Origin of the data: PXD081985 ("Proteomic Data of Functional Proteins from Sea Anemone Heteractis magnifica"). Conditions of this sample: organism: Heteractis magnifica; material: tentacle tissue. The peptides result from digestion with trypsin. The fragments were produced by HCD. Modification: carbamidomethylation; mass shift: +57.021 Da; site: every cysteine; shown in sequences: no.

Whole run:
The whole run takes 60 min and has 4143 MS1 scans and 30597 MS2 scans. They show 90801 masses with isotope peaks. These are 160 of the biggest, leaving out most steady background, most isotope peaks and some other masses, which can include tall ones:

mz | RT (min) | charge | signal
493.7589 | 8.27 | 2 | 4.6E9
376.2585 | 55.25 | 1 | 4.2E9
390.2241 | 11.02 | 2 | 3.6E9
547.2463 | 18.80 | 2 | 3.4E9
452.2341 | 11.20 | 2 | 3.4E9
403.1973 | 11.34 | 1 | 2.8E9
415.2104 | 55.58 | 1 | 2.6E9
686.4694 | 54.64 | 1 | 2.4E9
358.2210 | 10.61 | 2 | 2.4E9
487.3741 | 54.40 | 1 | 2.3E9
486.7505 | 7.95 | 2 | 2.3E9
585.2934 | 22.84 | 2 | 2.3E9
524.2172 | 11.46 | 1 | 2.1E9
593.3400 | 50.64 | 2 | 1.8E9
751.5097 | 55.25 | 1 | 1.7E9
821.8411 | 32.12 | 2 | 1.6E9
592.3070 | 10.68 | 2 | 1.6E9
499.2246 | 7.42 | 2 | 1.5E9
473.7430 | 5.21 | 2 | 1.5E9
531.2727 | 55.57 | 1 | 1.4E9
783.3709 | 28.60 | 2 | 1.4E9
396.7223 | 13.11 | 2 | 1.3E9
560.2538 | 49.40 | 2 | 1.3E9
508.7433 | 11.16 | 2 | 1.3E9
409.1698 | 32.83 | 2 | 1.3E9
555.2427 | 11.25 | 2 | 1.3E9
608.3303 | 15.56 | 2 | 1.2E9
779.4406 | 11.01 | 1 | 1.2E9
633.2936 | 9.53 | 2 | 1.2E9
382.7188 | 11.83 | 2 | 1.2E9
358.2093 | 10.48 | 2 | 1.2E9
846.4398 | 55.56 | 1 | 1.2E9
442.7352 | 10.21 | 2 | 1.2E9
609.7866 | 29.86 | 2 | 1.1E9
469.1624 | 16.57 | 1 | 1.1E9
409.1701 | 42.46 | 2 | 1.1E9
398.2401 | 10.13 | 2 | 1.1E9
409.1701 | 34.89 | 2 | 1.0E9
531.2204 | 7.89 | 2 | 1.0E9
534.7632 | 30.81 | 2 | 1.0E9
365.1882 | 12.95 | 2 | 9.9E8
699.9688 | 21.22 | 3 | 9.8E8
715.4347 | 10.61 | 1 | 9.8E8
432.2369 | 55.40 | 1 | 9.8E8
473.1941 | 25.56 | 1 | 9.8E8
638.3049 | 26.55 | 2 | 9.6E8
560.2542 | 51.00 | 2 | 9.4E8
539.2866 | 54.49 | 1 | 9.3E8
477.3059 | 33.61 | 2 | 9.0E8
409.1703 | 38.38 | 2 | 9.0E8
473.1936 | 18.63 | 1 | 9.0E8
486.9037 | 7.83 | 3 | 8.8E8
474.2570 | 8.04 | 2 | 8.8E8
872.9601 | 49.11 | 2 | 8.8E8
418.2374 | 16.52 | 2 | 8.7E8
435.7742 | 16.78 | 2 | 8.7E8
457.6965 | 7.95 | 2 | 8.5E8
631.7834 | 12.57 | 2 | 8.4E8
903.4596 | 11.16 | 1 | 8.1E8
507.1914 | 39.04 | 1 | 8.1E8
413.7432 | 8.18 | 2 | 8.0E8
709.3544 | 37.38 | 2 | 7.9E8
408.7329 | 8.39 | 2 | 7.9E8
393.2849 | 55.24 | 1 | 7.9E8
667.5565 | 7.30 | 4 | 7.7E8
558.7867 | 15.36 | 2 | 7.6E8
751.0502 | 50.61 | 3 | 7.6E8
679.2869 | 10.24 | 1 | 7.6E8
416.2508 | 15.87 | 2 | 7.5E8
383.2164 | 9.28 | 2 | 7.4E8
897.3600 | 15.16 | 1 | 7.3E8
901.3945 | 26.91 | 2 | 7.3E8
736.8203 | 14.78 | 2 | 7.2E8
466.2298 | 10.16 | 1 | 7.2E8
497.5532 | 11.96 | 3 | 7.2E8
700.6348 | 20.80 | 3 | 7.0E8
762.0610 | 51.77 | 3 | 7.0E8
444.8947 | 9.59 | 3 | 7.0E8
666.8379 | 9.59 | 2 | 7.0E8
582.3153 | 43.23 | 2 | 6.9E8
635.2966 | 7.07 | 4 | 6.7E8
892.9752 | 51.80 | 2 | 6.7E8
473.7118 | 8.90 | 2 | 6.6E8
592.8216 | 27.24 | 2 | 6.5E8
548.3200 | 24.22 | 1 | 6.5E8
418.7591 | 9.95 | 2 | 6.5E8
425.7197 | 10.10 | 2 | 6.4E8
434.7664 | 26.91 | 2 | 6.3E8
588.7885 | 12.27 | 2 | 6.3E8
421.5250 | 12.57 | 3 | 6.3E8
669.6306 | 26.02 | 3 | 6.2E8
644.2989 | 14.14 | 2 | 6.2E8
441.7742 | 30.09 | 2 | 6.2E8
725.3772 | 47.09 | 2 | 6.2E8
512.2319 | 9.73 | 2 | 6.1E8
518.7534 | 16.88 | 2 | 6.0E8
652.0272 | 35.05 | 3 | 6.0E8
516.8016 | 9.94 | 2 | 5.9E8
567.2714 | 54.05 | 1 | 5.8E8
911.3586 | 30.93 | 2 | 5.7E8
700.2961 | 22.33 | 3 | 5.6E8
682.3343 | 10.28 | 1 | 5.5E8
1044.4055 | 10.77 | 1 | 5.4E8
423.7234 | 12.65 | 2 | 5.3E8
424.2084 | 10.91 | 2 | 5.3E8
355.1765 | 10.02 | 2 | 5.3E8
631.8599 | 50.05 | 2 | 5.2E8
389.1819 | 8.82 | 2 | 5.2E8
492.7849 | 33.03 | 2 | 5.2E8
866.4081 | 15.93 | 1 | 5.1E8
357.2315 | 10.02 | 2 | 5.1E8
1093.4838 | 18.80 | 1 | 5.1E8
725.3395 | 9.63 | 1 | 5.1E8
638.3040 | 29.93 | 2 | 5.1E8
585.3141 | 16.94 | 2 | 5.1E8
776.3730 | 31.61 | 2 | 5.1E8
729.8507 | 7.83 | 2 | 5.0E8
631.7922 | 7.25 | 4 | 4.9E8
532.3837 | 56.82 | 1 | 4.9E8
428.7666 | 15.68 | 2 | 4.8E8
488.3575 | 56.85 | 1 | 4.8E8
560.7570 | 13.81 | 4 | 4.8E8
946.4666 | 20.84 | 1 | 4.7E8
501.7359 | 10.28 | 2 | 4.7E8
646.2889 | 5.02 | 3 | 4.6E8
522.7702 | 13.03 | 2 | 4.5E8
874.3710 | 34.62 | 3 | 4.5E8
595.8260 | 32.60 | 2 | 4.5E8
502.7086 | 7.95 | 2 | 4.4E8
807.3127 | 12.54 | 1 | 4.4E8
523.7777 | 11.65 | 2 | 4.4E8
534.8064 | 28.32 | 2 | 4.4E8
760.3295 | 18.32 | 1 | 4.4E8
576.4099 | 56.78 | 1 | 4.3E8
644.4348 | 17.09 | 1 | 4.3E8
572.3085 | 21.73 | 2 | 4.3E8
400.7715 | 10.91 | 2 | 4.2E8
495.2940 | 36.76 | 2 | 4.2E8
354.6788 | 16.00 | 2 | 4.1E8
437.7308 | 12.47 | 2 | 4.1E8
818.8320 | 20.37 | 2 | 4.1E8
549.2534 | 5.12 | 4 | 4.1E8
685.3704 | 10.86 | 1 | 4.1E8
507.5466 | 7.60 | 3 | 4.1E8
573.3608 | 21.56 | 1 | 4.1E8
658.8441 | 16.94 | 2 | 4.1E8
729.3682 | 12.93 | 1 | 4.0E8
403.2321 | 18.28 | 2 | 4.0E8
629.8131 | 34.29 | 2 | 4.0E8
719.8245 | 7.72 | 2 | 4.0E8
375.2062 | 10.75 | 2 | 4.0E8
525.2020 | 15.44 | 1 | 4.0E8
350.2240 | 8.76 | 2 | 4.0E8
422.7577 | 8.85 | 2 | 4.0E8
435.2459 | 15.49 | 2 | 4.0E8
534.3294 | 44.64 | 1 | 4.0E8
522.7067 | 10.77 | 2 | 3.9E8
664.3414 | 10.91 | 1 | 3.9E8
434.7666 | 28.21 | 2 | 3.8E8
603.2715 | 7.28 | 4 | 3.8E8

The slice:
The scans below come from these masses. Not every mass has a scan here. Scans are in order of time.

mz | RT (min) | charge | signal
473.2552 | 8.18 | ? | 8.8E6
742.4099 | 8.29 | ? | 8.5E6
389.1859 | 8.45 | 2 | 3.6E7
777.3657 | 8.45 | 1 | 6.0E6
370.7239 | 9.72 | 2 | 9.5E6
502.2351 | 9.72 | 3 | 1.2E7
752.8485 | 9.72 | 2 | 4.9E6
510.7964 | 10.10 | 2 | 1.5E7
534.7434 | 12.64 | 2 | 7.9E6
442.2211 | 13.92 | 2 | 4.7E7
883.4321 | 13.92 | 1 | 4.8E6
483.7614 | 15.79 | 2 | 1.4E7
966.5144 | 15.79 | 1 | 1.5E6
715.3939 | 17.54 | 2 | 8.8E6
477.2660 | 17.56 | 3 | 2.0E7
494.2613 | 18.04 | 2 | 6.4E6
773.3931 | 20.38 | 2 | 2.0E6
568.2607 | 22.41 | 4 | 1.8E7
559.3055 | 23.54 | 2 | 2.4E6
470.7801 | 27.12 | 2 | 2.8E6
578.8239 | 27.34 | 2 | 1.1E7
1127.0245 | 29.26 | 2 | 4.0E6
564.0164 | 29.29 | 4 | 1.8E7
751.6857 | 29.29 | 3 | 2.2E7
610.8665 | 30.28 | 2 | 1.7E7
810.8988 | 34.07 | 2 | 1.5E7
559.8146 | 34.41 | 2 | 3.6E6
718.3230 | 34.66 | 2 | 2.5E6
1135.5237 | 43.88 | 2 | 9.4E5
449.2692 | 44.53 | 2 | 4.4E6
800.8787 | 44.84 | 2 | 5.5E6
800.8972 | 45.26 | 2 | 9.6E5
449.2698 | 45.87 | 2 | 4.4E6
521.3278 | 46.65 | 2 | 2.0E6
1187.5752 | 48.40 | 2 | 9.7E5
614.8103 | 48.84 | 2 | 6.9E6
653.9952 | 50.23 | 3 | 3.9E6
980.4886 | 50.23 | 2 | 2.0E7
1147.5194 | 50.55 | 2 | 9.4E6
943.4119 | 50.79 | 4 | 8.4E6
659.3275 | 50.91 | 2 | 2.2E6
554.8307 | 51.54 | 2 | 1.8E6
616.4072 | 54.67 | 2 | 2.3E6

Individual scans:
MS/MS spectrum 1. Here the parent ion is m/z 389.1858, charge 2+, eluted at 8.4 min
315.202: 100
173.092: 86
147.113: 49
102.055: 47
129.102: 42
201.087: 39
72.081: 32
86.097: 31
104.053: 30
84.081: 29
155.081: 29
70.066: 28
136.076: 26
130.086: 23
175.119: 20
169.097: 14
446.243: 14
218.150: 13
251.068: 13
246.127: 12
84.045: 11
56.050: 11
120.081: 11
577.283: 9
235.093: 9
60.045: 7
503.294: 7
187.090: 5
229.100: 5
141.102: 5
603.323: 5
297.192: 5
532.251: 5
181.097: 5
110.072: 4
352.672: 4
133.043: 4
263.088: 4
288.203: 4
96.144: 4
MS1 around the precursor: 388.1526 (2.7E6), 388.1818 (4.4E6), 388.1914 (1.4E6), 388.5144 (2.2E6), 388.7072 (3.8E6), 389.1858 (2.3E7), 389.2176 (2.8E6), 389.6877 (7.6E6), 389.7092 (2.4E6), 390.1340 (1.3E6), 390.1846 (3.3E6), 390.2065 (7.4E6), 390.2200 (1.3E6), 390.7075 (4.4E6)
Matched peaks: y1 = 147.113; y2 = 218.150; y3 = 315.202; y4 = 446.243; y5 = 577.283; b2 = 201.087; y1-18 = 129.102; y1-17 = 130.086; y3-18 = 297.192; a2 = 173.092; int PA-28 = 141.102; int PA = 169.097; int MP = 229.100; int MM-28 = 235.093; int MM = 263.088; imm P = 70.066; imm E-18 = 84.045; imm K-17 = 84.081; imm E = 102.055; imm M = 104.053
Proposed sequence: AEMMPAK
Confidence in the match: 0.95

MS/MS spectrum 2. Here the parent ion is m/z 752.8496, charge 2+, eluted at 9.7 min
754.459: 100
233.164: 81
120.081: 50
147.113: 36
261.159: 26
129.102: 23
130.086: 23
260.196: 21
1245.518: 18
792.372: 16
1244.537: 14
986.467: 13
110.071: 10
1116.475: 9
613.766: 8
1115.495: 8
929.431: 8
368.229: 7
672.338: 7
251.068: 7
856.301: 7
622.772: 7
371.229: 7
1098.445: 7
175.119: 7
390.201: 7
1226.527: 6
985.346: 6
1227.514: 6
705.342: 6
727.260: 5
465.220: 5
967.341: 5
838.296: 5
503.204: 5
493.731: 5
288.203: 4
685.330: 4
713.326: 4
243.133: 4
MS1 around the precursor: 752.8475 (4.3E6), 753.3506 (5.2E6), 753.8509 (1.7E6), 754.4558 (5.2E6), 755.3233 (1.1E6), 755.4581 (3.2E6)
Matched peaks: y1 = 147.113; y2 = 260.196; y6 = 705.342; y7 = 792.372; y8 = 929.431; y8(2+) = 465.220; y9(2+) = 493.731; y10 = 1115.495; y11 = 1244.537; y11(2+) = 622.772; b2 = 261.159; b3 = 390.201; b6 = 713.326; y1-18 = 129.102; y1-17 = 130.086; y3-18 = 371.229; y11-18 = 1226.527; y11-18(2+) = 613.766; b10-18 = 1098.445; a2 = 233.164; a6 = 685.330; int IE = 243.133; imm H = 110.071; imm F = 120.081
Proposed sequence: FIEEGHSNSDEIK
Confidence in the match: 0.99

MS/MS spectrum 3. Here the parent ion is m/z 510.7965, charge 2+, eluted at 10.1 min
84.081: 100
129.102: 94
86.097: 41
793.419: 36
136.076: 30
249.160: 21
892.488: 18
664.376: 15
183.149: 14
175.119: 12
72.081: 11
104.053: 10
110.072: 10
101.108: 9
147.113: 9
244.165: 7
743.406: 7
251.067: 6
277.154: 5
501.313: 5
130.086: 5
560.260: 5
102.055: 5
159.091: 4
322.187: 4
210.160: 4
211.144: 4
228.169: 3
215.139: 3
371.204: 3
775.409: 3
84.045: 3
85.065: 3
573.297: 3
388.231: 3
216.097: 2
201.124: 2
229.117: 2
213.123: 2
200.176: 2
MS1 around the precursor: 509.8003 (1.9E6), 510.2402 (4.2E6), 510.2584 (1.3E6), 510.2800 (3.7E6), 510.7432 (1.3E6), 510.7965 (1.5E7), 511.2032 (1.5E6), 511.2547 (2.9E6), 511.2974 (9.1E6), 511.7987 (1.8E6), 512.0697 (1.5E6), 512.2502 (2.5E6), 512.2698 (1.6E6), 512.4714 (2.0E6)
Matched peaks: y1 = 175.119; y3 = 388.231; y4 = 501.313; y5 = 664.376; y6 = 793.419; y7 = 892.488; b2 = 228.169; y3-17 = 371.204; y6-18 = 775.409; b2-18 = 210.160; b2-17 = 211.144; a1 = 101.108; a2 = 200.176; imm V = 72.081; imm E-18 = 84.045; imm K-17 = 84.081; imm L/I = 86.097; imm E = 102.055; imm Y = 136.076
Proposed sequence: KVEYINVR
Confidence in the match: 0.99

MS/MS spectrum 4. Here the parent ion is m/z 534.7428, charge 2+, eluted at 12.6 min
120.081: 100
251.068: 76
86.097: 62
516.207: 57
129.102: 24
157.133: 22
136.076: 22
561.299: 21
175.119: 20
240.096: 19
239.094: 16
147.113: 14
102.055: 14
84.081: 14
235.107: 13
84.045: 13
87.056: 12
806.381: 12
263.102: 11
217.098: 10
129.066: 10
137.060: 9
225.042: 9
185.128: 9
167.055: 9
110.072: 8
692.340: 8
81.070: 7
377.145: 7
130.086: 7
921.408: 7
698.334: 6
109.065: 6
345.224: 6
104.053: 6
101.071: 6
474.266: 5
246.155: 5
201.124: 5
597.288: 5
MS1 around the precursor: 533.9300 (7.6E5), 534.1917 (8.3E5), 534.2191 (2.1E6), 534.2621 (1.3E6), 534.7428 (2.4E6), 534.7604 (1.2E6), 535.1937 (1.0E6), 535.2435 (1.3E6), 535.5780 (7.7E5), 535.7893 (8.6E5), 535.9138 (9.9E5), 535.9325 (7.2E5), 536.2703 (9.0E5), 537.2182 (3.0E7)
Matched peaks: y1 = 175.119; y2 = 246.155; y3 = 345.224; y4 = 474.266; y5 = 561.299; y6 = 692.340; y7 = 806.381; y8 = 921.408; b2 = 263.102; b3 = 377.145; a2 = 235.107; imm E-18 = 84.045; imm N = 87.056; imm E = 102.055; imm M = 104.053; imm F = 120.081
Proposed sequence: FDNMSEVAR
Confidence in the match: 0.99

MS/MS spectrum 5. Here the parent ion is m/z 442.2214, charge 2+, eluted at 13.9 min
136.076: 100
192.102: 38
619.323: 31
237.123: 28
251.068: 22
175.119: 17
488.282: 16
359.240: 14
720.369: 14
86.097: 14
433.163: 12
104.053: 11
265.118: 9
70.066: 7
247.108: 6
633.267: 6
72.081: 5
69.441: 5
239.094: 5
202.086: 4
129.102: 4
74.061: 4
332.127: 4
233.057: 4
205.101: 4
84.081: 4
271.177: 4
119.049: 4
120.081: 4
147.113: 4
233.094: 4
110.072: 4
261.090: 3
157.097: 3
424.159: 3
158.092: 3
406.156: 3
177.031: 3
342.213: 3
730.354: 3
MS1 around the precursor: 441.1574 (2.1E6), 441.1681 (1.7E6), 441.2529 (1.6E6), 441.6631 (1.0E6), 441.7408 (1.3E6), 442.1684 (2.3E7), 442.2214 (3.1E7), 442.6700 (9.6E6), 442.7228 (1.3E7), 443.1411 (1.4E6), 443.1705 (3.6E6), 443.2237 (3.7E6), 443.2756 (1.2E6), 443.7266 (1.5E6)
Matched peaks: y1 = 175.119; y3 = 359.240; y4 = 488.282; y5 = 619.323; y6 = 720.369; b2 = 265.118; y1-17 = 158.092; y2-17 = 271.177; y3-17 = 342.213; b2-18 = 247.108; a2 = 237.123; int TM-28 = 205.101; int TM = 233.094; int ME = 261.090; int MEA = 332.127; imm T = 74.061; imm L/I = 86.097; imm M = 104.053; imm Y = 136.076
Proposed sequence: YTMEALR
Confidence in the match: 0.95

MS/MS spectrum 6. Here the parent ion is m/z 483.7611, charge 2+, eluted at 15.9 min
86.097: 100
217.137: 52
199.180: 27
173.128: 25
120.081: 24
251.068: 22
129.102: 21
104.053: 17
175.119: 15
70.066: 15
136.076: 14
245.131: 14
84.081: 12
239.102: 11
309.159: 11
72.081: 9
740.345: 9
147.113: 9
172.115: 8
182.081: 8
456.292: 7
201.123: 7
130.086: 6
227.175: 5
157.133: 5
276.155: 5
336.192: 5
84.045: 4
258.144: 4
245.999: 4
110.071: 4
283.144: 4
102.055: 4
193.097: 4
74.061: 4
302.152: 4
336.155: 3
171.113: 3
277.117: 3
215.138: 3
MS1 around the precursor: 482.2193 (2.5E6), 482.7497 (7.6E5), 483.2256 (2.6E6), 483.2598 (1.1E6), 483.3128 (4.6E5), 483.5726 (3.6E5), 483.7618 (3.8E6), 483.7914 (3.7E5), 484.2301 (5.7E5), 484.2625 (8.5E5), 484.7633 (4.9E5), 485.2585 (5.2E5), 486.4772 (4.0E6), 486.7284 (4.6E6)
Matched peaks: y1 = 147.113; y2 = 276.155; y6 = 740.345; b2 = 227.175; y1-18 = 129.102; y1-17 = 130.086; y2-18 = 258.144; a2 = 199.180; int STF = 336.155; imm T = 74.061; imm E-18 = 84.045; imm K-17 = 84.081; imm L/I = 86.097; imm E = 102.055; imm F = 120.081
Proposed sequence: LLSTFEEK
Confidence in the match: 0.85

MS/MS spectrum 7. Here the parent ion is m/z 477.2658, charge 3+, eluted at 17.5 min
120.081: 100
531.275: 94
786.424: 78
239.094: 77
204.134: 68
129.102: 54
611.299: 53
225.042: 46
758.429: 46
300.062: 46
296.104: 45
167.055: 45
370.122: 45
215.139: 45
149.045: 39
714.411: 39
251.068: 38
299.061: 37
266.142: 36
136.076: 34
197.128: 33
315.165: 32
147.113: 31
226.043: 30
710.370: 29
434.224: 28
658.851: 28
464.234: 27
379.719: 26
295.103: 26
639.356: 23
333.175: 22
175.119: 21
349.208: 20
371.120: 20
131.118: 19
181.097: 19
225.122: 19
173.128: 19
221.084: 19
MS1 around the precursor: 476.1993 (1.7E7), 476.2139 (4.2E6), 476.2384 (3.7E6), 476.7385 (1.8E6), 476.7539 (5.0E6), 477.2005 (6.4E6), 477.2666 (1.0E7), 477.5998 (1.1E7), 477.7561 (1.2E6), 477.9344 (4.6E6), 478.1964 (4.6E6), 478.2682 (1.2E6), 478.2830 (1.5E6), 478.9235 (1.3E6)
Matched peaks: y1 = 147.113; y2 = 204.134; y3 = 333.175; y4 = 434.224; y5 = 531.275; y5(2+) = 266.142; y12(2+) = 658.851; b3 = 315.165; b6 = 639.356; b7 = 786.424; y1-18 = 129.102; a2 = 173.128; a7 = 758.429; imm F = 120.081
Proposed sequence: LSNRPAFLPTEGK
Confidence in the match: 0.99

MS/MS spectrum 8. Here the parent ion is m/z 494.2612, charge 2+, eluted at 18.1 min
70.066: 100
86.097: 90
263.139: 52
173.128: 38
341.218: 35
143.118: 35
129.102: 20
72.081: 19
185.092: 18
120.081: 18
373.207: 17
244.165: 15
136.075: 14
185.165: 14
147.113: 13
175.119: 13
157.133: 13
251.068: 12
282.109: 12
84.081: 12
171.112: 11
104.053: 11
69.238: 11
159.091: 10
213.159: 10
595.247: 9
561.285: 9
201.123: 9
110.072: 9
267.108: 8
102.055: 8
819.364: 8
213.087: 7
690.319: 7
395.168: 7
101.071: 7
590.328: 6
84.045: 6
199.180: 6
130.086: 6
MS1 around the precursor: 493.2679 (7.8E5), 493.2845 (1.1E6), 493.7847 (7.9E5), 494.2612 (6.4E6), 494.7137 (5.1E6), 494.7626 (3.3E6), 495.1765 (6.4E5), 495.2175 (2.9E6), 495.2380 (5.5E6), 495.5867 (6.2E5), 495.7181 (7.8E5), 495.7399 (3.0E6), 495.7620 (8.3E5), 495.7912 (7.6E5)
Matched peaks: y1 = 147.113; y2 = 244.165; y3 = 341.218; b2 = 213.087; y1-18 = 129.102; y1-17 = 130.086; b3-18 = 282.109; a2 = 185.092; imm P = 70.066; imm V = 72.081; imm K-17 = 84.081; imm F = 120.081
Proposed sequence: DPSVFTPPK
Confidence in the match: 0.95

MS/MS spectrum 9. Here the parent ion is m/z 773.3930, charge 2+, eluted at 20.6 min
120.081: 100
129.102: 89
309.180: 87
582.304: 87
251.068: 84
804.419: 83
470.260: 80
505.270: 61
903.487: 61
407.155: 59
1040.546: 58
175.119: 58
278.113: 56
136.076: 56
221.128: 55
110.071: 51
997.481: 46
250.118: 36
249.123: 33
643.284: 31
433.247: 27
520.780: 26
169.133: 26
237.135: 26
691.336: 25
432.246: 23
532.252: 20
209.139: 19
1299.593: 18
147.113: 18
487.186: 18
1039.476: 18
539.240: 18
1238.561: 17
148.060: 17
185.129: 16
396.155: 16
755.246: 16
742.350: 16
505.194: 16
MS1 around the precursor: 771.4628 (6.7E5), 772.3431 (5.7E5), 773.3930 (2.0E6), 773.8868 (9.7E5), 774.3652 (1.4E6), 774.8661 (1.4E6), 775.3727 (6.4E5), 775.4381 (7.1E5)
Matched peaks: y1 = 175.119; y5 = 505.270; y7 = 691.336; y8 = 804.419; y9 = 903.487; y10 = 1040.546; y10(2+) = 520.780; b2 = 278.113; b3 = 407.155; b5 = 643.284; b6 = 742.350; a2 = 250.118; int LA = 185.129; int VH-28 = 209.139; int VH = 237.135; imm H = 110.071; imm Y = 136.076
Proposed sequence: NYEVHVLADGVSSR
Confidence in the match: 0.90

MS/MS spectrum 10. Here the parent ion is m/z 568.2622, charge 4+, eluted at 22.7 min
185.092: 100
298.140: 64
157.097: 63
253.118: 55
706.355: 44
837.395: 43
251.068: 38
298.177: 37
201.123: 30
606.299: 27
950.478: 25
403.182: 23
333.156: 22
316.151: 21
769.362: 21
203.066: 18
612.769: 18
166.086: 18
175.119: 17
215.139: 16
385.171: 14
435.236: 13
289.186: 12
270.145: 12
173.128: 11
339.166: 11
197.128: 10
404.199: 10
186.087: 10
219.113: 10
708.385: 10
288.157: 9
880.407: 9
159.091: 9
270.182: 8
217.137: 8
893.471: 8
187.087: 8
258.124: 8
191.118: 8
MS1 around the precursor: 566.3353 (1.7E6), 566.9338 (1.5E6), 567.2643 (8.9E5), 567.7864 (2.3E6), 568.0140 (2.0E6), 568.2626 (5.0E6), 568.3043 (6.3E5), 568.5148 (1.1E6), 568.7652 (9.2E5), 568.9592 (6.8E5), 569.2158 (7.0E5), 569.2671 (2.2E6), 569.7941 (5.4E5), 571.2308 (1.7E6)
Matched peaks: y1 = 175.119; y3 = 435.236; y5 = 606.299; y6 = 769.362; b10(2+) = 612.769
Proposed sequence: RKADQAM[Oxidation]YEDLYYGNPYR via the M+1 peak
Confidence in the match: 0.75

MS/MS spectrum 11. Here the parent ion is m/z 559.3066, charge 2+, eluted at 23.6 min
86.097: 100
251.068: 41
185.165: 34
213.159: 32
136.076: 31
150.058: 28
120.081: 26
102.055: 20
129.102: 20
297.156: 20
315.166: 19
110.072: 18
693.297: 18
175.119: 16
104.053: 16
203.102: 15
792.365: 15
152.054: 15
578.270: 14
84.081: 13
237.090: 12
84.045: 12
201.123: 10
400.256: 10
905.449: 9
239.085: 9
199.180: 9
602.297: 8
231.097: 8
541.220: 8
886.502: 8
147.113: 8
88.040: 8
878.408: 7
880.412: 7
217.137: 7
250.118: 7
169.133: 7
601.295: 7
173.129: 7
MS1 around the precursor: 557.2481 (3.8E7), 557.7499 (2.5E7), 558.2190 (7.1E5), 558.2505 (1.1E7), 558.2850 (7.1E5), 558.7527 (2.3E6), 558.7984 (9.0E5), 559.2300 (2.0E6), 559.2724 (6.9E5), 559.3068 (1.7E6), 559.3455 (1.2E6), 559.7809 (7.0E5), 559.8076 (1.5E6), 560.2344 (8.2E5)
Matched peaks: no assignments
Proposed sequence: unknown

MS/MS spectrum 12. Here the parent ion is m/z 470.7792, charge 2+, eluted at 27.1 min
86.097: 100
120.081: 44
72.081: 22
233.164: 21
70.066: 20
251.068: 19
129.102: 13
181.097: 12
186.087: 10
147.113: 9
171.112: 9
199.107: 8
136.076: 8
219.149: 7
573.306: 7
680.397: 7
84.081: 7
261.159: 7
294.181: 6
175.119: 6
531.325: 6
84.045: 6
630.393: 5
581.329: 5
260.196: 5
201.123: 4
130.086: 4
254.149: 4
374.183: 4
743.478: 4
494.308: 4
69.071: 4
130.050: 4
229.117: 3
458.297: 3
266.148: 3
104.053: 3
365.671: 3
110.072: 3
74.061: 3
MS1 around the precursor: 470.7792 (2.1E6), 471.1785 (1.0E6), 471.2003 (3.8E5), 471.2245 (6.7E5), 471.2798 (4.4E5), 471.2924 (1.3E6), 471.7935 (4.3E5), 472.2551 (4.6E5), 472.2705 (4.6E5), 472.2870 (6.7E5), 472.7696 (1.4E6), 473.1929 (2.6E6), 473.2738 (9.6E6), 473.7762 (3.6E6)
Matched peaks: y1 = 147.113; y2 = 260.196; y5 = 581.329; y6 = 680.397; b2 = 261.159; y1-18 = 129.102; y1-17 = 130.086; y4-17(2+) = 201.123; a2 = 233.164; imm V = 72.081; imm T = 74.061; imm K-17 = 84.081; imm L/I = 86.097; imm F = 120.081; imm Y = 136.076
Proposed sequence: IFVYGTLK
Confidence in the match: 0.45
Other candidates: LFVYGTLK, probability 0.45

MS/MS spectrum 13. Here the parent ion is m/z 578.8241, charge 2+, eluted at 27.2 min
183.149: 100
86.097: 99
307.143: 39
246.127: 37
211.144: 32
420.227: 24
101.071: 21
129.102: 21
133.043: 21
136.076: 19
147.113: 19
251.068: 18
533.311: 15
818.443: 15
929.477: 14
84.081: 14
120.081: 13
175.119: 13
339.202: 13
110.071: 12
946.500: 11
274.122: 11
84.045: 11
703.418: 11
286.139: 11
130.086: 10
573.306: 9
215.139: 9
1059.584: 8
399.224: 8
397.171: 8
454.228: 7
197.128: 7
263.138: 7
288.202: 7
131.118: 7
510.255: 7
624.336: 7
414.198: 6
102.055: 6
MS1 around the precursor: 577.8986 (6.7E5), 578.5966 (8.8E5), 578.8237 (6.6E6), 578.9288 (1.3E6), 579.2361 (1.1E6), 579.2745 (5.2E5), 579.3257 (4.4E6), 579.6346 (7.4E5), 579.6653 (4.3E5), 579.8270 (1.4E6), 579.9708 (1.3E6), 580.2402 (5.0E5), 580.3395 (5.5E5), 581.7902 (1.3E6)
Matched peaks: y1 = 147.113; y2 = 307.143; y3 = 420.227; y4 = 533.311; y6 = 703.418; y7 = 818.443; y8 = 946.500; y9 = 1059.584; b2 = 211.144; b3 = 339.202; b4 = 454.228; b6 = 624.336; y1-18 = 129.102; y1-17 = 130.086; y8-17 = 929.477; a2 = 183.149; int LC-28 = 246.127; int LC = 274.122; int DGI = 286.139; int DGII = 399.224; int LQDG = 414.198; imm Q-17 = 84.045; imm K-17 = 84.081; imm L/I = 86.097; imm Q = 101.071; imm C(cam) = 133.043
Proposed sequence: PLQDGIILCK
Confidence in the match: 0.99

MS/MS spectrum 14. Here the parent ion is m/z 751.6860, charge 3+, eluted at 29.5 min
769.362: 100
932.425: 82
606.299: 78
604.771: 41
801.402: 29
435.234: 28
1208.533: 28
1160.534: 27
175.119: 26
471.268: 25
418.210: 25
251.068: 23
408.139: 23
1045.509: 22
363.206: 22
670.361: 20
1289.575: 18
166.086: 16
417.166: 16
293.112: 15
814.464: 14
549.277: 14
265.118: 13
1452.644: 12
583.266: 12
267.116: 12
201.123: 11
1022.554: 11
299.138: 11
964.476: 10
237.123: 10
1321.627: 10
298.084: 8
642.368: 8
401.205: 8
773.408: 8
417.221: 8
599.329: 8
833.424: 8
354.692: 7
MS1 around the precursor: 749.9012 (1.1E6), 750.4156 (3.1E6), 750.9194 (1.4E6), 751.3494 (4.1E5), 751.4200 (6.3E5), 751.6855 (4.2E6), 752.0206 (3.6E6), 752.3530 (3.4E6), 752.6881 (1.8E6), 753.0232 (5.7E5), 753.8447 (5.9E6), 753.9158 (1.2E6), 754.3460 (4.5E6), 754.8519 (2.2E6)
Matched peaks: y1 = 175.119; y3 = 435.234; y4 = 549.277; y5 = 606.299; y6 = 769.362; y7 = 932.425; y8 = 1045.509; y9 = 1160.534; y10 = 1289.575; y11 = 1452.644; b4 = 471.268; b5 = 599.329; b6 = 670.361; b7 = 801.402; b7(2+) = 401.205; b10 = 1208.533; b10(2+) = 604.771; b11 = 1321.627; y3-18 = 417.221; y3-17 = 418.210; a6 = 642.368; a7 = 773.408; int YE-28 = 265.118; int YE = 293.112; int YED = 408.139
Proposed sequence: RKADQAMYEDLYYGNPYR
Confidence in the match: 0.99

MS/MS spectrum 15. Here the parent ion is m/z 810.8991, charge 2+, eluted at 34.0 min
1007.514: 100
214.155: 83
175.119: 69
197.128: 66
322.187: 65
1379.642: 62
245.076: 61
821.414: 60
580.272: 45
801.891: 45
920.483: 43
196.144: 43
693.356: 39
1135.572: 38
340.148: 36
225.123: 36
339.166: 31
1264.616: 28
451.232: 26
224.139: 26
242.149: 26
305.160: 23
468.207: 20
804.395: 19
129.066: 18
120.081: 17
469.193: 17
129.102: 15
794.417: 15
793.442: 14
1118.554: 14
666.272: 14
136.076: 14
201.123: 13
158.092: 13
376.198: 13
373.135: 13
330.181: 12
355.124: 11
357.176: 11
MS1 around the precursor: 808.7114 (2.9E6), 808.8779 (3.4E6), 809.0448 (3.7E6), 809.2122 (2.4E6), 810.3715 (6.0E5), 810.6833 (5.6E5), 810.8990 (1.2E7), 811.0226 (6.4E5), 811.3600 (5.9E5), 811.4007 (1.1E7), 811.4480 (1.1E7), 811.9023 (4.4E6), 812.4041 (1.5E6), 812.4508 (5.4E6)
Matched peaks: y1 = 175.119; y2 = 322.187; y3 = 451.232; y4 = 580.272; y5 = 693.356; y6 = 821.414; y7 = 920.483; y8 = 1007.514; y9 = 1135.572; y10 = 1264.616; y11 = 1379.642; b2 = 242.149; b3 = 357.176; y1-17 = 158.092; y2-17 = 305.160; y6-17 = 804.395; y9-17 = 1118.554; b2-18 = 224.139; b2-17 = 225.123; b3-18 = 339.166; b3-17 = 340.148; b4-18 = 468.207; b4-17 = 469.193; a2 = 214.155; p-18(2+) = 801.891; int DE = 245.076; int DEQ-18 = 355.124; int DEQ = 373.135; imm F = 120.081
Proposed sequence: QLDEQSVQIEEFR
Confidence in the match: 0.99

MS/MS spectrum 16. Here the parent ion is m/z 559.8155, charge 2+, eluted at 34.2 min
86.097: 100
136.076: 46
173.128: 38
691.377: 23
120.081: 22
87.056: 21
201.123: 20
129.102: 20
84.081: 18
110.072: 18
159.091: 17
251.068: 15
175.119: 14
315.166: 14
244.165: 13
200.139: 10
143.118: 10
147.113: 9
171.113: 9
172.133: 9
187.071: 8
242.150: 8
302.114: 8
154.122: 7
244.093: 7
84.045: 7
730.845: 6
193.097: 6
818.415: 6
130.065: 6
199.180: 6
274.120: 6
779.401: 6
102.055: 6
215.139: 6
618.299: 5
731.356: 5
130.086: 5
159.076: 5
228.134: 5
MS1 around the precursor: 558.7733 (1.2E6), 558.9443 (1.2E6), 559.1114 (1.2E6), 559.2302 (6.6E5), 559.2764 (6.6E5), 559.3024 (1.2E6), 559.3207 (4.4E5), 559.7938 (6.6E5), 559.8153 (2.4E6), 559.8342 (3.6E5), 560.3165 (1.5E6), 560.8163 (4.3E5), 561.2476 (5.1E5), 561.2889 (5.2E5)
Matched peaks: y1 = 147.113; y7 = 691.377; b2 = 201.123; b3 = 315.166; y1-18 = 129.102; y1-17 = 130.086; a2 = 173.128; int AS = 159.076; int LN-28 = 200.139; int LN = 228.134; imm K-17 = 84.081; imm L/I = 86.097; imm N = 87.056; imm F = 120.081
Proposed sequence: SLNLPAAASFK
Confidence in the match: 0.90

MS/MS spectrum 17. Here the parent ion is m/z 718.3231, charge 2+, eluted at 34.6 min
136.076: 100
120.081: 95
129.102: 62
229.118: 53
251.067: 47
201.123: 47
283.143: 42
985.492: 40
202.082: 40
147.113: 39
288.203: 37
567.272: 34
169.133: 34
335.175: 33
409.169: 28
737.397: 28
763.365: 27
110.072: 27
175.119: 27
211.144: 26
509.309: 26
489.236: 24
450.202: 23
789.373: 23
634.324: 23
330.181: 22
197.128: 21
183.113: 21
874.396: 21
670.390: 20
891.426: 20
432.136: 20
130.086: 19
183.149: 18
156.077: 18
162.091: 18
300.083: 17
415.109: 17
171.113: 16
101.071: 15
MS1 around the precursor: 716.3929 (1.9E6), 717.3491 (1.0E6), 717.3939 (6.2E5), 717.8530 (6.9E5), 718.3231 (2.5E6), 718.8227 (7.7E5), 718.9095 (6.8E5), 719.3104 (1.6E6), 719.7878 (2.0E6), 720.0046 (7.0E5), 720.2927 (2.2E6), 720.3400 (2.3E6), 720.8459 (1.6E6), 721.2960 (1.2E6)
Matched peaks: y1 = 147.113; y3 = 335.175; y7 = 763.365; y8 = 891.426; b2 = 202.082; b4 = 432.136; y1-18 = 129.102; y1-17 = 130.086; y8-17 = 874.396; b3-17 = 300.083; b4-17 = 415.109; imm Q = 101.071
Proposed sequence: SNDDLQDALEGMK
Confidence in the match: 0.99

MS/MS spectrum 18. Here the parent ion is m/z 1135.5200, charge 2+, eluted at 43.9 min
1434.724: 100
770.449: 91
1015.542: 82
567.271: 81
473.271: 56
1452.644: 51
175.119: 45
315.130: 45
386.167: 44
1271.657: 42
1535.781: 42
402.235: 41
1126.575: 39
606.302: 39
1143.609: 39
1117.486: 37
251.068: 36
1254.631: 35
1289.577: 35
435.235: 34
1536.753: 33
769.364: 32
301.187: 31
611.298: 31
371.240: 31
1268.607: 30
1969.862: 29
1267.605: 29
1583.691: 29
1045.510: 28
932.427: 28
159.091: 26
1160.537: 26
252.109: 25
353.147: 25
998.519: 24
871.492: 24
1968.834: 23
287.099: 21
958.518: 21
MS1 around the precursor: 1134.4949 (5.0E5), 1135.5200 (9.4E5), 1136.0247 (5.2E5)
Matched peaks: y1 = 175.119; y3 = 435.235; y5 = 606.302; y6 = 769.364; y7 = 932.427; y8 = 1045.510; y9 = 1160.537; y10 = 1289.577; y11 = 1452.644; int ADQ = 315.130; int ADQA = 386.167
Proposed sequence: RKADQAM[Oxidation]YEDLYYGNPYR via the M+1 peak
Confidence in the match: 0.95

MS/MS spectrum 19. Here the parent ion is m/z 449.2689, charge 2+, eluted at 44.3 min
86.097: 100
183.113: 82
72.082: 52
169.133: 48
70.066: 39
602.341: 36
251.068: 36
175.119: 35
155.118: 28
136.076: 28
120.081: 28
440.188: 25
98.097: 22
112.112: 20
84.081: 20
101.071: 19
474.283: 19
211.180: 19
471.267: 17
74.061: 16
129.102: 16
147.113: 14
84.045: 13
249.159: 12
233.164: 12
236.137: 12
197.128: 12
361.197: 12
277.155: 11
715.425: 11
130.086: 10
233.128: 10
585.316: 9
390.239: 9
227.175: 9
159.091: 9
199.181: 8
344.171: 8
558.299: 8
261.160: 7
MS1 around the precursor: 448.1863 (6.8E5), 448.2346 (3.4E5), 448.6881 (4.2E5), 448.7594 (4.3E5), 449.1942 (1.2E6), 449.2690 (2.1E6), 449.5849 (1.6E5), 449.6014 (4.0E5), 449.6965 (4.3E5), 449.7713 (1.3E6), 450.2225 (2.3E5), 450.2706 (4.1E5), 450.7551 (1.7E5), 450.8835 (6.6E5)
Matched peaks: y1 = 175.119; y2 = 361.197; y3 = 474.283; y4 = 602.341; y5 = 715.425; b2 = 183.113; y2-17 = 344.171; y4-17 = 585.316; a1 = 98.097; a2 = 155.118; imm V = 72.082; imm Q-17 = 84.045; imm L/I = 86.097; imm Q = 101.071; imm W = 159.091
Proposed sequence: [Delta:H(2)C(2)]-VGLQIWR
Confidence in the match: 0.70
Other candidates: [Delta:H(2)C(2)]-VGIQIWR, probability 0.20

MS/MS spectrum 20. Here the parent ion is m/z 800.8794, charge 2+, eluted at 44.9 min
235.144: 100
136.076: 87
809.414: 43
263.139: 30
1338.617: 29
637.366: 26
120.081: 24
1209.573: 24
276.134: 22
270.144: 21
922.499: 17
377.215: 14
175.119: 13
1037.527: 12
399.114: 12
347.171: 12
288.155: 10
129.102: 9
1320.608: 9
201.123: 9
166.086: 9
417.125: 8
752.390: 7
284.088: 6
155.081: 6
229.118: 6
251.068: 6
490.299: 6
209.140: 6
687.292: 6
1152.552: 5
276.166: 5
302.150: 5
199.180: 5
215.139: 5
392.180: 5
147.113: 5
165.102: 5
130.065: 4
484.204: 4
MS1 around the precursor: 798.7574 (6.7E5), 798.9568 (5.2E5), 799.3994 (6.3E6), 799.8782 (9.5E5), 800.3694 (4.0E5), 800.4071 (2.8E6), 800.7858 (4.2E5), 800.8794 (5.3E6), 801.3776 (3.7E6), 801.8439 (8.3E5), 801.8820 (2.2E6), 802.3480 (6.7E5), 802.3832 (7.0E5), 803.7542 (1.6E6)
Matched peaks: y1 = 175.119; y2 = 276.166; y3 = 377.215; y4 = 490.299; y5 = 637.366; y6 = 752.390; y7 = 809.414; y8 = 922.499; y9 = 1037.527; y10 = 1152.552; y11 = 1209.573; y12 = 1338.617; b2 = 263.139; b3 = 392.180; y12-18 = 1320.608; a2 = 235.144; int VE-28 = 201.123; int IT = 215.139; int VE = 229.118; int EGDD = 417.125; imm F = 120.081; imm Y = 136.076
Proposed sequence: YVEGDDIGDFITTR
Confidence in the match: 0.99

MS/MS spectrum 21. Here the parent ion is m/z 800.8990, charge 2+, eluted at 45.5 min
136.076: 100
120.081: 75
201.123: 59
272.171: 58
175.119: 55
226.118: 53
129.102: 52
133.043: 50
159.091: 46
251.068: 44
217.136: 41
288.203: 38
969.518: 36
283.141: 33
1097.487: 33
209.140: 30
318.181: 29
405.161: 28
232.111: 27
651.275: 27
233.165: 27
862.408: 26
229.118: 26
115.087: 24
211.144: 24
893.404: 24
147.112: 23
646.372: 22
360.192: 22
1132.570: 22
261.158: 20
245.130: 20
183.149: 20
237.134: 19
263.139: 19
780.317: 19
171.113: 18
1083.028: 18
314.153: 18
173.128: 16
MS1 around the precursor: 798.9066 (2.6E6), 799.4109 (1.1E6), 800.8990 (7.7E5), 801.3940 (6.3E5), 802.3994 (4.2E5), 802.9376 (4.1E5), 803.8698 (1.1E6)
Matched peaks: y1 = 147.112; b2 = 261.158; b3 = 318.181; y1-18 = 129.102; a2 = 233.165; imm F = 120.081; imm Y = 136.076
Proposed sequence: LFGLDTASVDYGQSK
Confidence in the match: 0.60

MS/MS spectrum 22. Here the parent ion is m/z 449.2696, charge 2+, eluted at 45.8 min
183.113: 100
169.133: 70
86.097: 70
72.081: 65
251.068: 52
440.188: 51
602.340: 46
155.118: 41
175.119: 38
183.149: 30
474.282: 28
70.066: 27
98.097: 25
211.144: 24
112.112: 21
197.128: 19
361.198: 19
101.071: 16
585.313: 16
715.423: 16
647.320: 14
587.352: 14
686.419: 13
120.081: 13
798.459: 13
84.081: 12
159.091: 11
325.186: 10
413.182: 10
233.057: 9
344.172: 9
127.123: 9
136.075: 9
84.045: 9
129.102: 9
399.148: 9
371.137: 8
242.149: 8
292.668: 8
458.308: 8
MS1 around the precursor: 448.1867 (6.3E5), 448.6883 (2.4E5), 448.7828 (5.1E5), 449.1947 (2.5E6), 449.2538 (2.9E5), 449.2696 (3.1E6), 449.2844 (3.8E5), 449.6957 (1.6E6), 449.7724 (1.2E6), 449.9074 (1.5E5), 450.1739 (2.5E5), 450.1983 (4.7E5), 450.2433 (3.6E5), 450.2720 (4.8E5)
Matched peaks: y1 = 175.119; y2 = 361.198; y3 = 474.282; y4 = 602.340; y5 = 715.423; b2 = 183.113; y2-17 = 344.172; y4-17 = 585.313; a1 = 98.097; a2 = 155.118; int LQ = 242.149; imm V = 72.081; imm Q-17 = 84.045; imm L/I = 86.097; imm Q = 101.071; imm W = 159.091
Proposed sequence: [Delta:H(2)C(2)]-VGLQIWR
Confidence in the match: 0.50
Other candidates: [Delta:H(2)C(2)]-VGIQIWR, probability 0.15

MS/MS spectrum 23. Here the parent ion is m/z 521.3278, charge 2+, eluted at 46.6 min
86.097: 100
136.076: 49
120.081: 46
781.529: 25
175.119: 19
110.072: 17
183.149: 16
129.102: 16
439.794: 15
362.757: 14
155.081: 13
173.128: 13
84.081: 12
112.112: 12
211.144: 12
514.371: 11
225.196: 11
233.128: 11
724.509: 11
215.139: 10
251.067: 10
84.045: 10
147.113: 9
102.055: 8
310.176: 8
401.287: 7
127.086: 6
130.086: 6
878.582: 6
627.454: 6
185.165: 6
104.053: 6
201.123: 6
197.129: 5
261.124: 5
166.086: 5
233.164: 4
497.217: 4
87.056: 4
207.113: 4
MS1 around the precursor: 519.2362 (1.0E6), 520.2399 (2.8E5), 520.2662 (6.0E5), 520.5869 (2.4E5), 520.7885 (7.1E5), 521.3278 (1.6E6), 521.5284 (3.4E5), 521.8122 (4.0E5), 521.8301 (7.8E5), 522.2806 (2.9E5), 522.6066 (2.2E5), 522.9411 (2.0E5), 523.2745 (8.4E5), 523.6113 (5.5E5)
Matched peaks: y1 = 175.119; y3 = 401.287; y4 = 514.371; y5 = 627.454; y6 = 724.509; y6(2+) = 362.757; y7 = 781.529; y8 = 878.582; y8(2+) = 439.794; b2 = 261.124; a2 = 233.128; int PG-28 = 127.086; int PG = 155.081; int PL-28 = 183.149; int PL = 211.144; imm L/I = 86.097; imm Y = 136.076
Proposed sequence: YPGPLLIIR
Confidence in the match: 0.99

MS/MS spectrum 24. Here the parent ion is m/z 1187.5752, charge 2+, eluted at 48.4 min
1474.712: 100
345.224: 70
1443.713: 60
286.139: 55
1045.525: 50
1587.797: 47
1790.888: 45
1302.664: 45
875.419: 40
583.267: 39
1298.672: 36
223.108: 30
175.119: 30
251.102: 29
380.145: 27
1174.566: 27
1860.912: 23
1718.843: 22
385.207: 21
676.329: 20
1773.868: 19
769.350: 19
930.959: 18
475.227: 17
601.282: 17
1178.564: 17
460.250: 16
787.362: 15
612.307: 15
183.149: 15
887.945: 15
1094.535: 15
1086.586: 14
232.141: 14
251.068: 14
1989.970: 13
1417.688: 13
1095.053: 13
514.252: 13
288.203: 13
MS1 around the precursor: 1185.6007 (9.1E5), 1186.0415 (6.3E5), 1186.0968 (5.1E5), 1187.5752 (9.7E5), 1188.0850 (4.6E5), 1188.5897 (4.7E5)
Matched peaks: y1 = 175.119; y2 = 232.141; y3 = 345.224; y4 = 460.250; y6 = 676.329; y8 = 875.419; y10 = 1045.525; y11 = 1174.566; y12 = 1302.664; y13 = 1417.688; y14 = 1474.712; y15 = 1587.797; y16 = 1773.868; y17 = 1860.912; y17(2+) = 930.959; y18 = 1989.970; y20(2+) = 1094.535; b3 = 286.139; b4 = 385.207; b5 = 514.252; b6 = 601.282; b7 = 787.362; b6-18 = 583.267; b7-18 = 769.350; p-18(2+) = 1178.564
Proposed sequence: ADVVESWIGDKEGIAQSEDIGR
Confidence in the match: 0.90

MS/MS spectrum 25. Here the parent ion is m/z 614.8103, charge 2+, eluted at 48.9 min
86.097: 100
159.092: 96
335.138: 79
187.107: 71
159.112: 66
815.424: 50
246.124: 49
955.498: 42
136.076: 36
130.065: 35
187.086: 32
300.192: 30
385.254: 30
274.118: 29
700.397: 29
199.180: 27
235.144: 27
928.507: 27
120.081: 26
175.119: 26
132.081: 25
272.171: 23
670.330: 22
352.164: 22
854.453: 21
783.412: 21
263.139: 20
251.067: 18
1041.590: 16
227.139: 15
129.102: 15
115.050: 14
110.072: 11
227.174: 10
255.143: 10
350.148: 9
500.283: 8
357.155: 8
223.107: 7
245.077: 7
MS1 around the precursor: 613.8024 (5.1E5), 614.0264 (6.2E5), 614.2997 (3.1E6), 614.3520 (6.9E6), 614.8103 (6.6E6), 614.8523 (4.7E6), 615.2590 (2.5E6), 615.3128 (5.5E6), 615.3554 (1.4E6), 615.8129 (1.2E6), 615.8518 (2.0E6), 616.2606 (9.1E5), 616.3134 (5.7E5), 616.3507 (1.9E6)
Matched peaks: y1 = 175.119; y5 = 670.330; y6 = 783.412; y7 = 854.453; y8 = 955.498; b2 = 274.118; b3-18 = 357.155; a2 = 246.124; imm L/I = 86.097; imm F = 120.081; imm Y = 136.076; imm W = 159.092
Proposed sequence: SWTALNAYFR
Confidence in the match: 0.99

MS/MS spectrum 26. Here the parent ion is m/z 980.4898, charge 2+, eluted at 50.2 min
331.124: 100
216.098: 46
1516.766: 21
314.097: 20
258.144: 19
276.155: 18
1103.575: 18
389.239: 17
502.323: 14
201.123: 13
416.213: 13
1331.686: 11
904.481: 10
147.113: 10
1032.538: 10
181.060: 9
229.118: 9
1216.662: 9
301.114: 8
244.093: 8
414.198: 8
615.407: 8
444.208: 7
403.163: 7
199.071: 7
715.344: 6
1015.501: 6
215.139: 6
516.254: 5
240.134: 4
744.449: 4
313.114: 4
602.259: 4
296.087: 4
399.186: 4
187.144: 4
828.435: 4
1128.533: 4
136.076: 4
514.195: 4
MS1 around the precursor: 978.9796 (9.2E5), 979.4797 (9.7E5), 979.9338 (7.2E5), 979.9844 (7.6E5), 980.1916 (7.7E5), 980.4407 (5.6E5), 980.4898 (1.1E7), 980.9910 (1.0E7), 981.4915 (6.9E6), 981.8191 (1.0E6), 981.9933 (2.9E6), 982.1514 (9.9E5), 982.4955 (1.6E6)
Matched peaks: no assignments
Proposed sequence: no reliable match

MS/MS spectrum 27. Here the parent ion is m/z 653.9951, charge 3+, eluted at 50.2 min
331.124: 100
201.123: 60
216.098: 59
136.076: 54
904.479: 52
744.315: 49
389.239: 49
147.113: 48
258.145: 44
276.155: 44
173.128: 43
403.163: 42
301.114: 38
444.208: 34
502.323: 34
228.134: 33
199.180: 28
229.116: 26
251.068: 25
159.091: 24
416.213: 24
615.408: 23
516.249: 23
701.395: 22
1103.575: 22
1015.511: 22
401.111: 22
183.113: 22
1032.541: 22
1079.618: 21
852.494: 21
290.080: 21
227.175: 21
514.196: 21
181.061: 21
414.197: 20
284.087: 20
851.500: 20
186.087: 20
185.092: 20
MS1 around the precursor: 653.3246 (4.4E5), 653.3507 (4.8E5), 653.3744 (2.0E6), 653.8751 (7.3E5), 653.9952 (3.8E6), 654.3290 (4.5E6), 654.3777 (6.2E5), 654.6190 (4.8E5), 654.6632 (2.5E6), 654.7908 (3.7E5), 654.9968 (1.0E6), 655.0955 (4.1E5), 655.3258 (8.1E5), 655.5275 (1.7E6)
Matched peaks: no assignments
Proposed sequence: no peptide assigned

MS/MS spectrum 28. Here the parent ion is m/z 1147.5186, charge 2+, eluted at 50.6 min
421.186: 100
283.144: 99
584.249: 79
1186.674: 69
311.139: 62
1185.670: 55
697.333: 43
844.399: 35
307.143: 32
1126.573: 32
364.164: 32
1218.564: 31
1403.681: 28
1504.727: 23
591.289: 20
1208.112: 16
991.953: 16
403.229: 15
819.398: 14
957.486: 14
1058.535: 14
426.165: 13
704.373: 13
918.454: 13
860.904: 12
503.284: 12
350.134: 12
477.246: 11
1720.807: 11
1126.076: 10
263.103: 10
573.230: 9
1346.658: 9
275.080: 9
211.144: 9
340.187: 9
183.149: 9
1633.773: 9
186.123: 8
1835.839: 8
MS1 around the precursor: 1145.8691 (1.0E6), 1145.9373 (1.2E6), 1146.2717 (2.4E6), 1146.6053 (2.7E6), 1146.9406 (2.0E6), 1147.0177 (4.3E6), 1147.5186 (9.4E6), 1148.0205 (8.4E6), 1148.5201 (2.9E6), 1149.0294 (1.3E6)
Matched peaks: y2 = 307.143; y3 = 364.164; y4 = 421.186; y5 = 584.249; y6 = 697.333; y7 = 844.399; y8 = 957.486; y9 = 1058.535; y10 = 1218.564; y11 = 1346.658; y12 = 1403.681; y13 = 1504.727; y14 = 1633.773; y15 = 1720.807; y15(2+) = 860.904; y16 = 1835.839; y17(2+) = 991.953; b2 = 311.139; b4 = 573.230; a2 = 283.144; int GK = 186.123; int FD = 263.103; int GGC = 275.080; int FDS = 350.134; int YFD = 426.165
Proposed sequence: FYFDSETGKCTLFLYGGCK via the M+1 peak
Confidence in the match: 0.99

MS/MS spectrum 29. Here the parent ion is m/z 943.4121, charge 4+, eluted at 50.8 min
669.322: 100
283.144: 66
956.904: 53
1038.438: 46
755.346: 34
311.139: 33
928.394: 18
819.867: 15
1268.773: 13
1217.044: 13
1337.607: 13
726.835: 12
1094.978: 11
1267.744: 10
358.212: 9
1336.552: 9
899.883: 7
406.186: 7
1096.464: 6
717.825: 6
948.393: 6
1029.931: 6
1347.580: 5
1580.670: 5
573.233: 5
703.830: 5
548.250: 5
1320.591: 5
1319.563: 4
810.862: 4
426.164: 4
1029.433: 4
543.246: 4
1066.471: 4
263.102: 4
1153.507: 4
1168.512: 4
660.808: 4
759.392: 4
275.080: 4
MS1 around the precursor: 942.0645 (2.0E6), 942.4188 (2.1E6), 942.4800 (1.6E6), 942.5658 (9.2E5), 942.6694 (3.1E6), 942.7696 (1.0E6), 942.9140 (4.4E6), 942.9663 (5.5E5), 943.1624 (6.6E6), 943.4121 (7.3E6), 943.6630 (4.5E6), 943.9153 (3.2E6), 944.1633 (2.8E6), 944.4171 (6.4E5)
Matched peaks: y3 = 406.186; y11(2+) = 669.322; y12(2+) = 726.835; y13(2+) = 755.346; y14(2+) = 819.867; y15(2+) = 899.883; y16(2+) = 928.394; y17(2+) = 956.904; y18(2+) = 1038.438; y19(2+) = 1094.978; y20(2+) = 1168.512; b2 = 311.139; b4 = 573.233; b11 = 1336.552; y6-17 = 759.392; y11-17(2+) = 660.808; y12-18(2+) = 717.825; y14-18(2+) = 810.862; y17-17(2+) = 948.393; y18-18(2+) = 1029.433; y18-17(2+) = 1029.931; a2 = 283.144; int FD = 263.102; int GGC = 275.080; int YFD = 426.164
Proposed sequence: FYFDSETGKCTVFIYGGCEGN[Deamidated]GNNFETLRACR
Confidence in the match: 0.90

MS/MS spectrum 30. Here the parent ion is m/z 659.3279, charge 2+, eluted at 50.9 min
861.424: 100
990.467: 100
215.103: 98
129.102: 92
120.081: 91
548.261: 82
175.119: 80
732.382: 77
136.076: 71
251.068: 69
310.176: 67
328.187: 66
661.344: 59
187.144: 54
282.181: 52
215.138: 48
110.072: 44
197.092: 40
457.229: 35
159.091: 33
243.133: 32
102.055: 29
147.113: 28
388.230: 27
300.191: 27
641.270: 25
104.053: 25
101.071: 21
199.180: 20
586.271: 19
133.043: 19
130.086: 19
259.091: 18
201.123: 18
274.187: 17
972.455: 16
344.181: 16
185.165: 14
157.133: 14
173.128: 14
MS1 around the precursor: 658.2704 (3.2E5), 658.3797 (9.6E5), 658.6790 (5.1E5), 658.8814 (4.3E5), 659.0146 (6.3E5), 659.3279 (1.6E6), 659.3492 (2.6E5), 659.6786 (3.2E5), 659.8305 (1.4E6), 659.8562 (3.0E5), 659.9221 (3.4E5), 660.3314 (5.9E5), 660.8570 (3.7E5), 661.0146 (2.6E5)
Matched peaks: y1 = 175.119; y2 = 274.187; y3 = 388.230; y4 = 548.261; y5 = 661.344; y6 = 732.382; y7 = 861.424; y8 = 990.467; b2 = 215.103; b3 = 328.187; b4 = 457.229; b5 = 586.271; y8-18 = 972.455; b2-18 = 197.092; b3-18 = 310.176; a3 = 300.191; int TL-28 = 187.144; int TL = 215.138; int LE = 243.133; int EE = 259.091; int TLE = 344.181; imm E = 102.055; imm C(cam) = 133.043
Proposed sequence: [Acetyl]-ATLEEAICNVR
Confidence in the match: 0.99

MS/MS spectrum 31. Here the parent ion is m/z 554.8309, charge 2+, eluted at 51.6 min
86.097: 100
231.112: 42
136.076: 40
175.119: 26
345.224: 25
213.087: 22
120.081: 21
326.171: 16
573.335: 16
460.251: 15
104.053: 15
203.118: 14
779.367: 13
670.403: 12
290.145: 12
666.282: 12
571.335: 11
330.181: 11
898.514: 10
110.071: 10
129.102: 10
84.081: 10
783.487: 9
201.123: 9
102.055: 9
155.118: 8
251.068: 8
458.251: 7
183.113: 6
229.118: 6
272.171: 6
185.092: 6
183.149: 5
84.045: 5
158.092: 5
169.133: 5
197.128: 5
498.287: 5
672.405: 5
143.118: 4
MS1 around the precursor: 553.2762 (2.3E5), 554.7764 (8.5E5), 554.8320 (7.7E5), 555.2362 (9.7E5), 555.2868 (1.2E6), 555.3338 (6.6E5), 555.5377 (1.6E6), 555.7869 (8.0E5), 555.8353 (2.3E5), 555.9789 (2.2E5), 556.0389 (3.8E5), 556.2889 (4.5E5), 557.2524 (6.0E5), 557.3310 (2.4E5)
Matched peaks: y1 = 175.119; y2 = 272.171; y3 = 458.251; y4 = 571.335; y5 = 670.403; y6 = 783.487; y7 = 898.514; y8(2+) = 498.287; b3 = 326.171; y1-17 = 158.092; a2 = 183.149; imm L/I = 86.097
Proposed sequence: IPDIVIWPR
Confidence in the match: 0.99

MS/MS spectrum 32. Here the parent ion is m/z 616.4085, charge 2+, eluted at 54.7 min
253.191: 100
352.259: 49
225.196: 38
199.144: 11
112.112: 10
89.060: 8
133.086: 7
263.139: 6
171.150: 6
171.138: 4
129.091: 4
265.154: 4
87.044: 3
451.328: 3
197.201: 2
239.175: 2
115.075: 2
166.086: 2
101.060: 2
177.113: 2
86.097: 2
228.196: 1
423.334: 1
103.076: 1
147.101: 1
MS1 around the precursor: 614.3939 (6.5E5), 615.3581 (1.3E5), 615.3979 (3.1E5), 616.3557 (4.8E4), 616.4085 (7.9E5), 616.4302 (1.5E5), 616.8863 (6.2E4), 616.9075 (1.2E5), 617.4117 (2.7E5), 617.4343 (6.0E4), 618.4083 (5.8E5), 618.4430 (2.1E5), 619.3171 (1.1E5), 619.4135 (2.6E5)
Matched peaks: no assignments
Proposed sequence: unassigned

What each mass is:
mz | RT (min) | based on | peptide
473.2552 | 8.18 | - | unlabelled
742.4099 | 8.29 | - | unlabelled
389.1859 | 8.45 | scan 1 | AEMMPAK
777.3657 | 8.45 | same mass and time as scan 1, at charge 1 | AEMMPAK
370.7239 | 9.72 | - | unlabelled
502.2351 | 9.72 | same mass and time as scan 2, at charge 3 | FIEEGHSNSDEIK
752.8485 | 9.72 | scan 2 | FIEEGHSNSDEIK
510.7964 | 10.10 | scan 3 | KVEYINVR
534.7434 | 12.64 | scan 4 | FDNMSEVAR
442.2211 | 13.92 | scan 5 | YTMEALR
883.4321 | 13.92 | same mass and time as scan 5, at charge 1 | YTMEALR
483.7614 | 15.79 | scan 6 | LLSTFEEK
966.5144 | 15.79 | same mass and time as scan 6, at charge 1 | LLSTFEEK
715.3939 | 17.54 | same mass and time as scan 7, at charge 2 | LSNRPAFLPTEGK
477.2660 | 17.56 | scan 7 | LSNRPAFLPTEGK
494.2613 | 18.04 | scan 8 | DPSVFTPPK
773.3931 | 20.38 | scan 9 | NYEVHVLADGVSSR
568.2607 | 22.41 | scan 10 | RKADQAM[Oxidation]YEDLYYGNPYR via the M+1 peak (uncertain)
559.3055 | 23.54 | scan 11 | unlabelled
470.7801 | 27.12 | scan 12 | IFVYGTLK (I or L uncertain)
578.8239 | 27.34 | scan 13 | PLQDGIILCK
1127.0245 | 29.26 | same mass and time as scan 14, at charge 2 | RKADQAMYEDLYYGNPYR
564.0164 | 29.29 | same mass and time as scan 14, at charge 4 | RKADQAMYEDLYYGNPYR
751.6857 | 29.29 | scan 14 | RKADQAMYEDLYYGNPYR
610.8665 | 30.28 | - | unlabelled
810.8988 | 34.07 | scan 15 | QLDEQSVQIEEFR
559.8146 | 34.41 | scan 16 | SLNLPAAASFK
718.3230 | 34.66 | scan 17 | SNDDLQDALEGMK
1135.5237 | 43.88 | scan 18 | RKADQAM[Oxidation]YEDLYYGNPYR via the M+1 peak
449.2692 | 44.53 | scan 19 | [Delta:H(2)C(2)]-VGLQIWR (I or L uncertain)
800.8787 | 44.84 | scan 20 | YVEGDDIGDFITTR
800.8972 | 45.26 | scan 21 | LFGLDTASVDYGQSK (uncertain)
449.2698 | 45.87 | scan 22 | [Delta:H(2)C(2)]-VGLQIWR (only a guess)
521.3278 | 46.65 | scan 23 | YPGPLLIIR
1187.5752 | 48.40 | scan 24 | ADVVESWIGDKEGIAQSEDIGR
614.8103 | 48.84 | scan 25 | SWTALNAYFR
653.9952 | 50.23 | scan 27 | unlabelled
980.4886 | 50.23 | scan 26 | unlabelled
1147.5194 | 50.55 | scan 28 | FYFDSETGKCTLFLYGGCK via the M+1 peak
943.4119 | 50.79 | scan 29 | FYFDSETGKCTVFIYGGCEGN[Deamidated]GNNFETLRACR
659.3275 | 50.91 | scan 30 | [Acetyl]-ATLEEAICNVR
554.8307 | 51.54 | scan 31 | IPDIVIWPR
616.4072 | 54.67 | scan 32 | unlabelled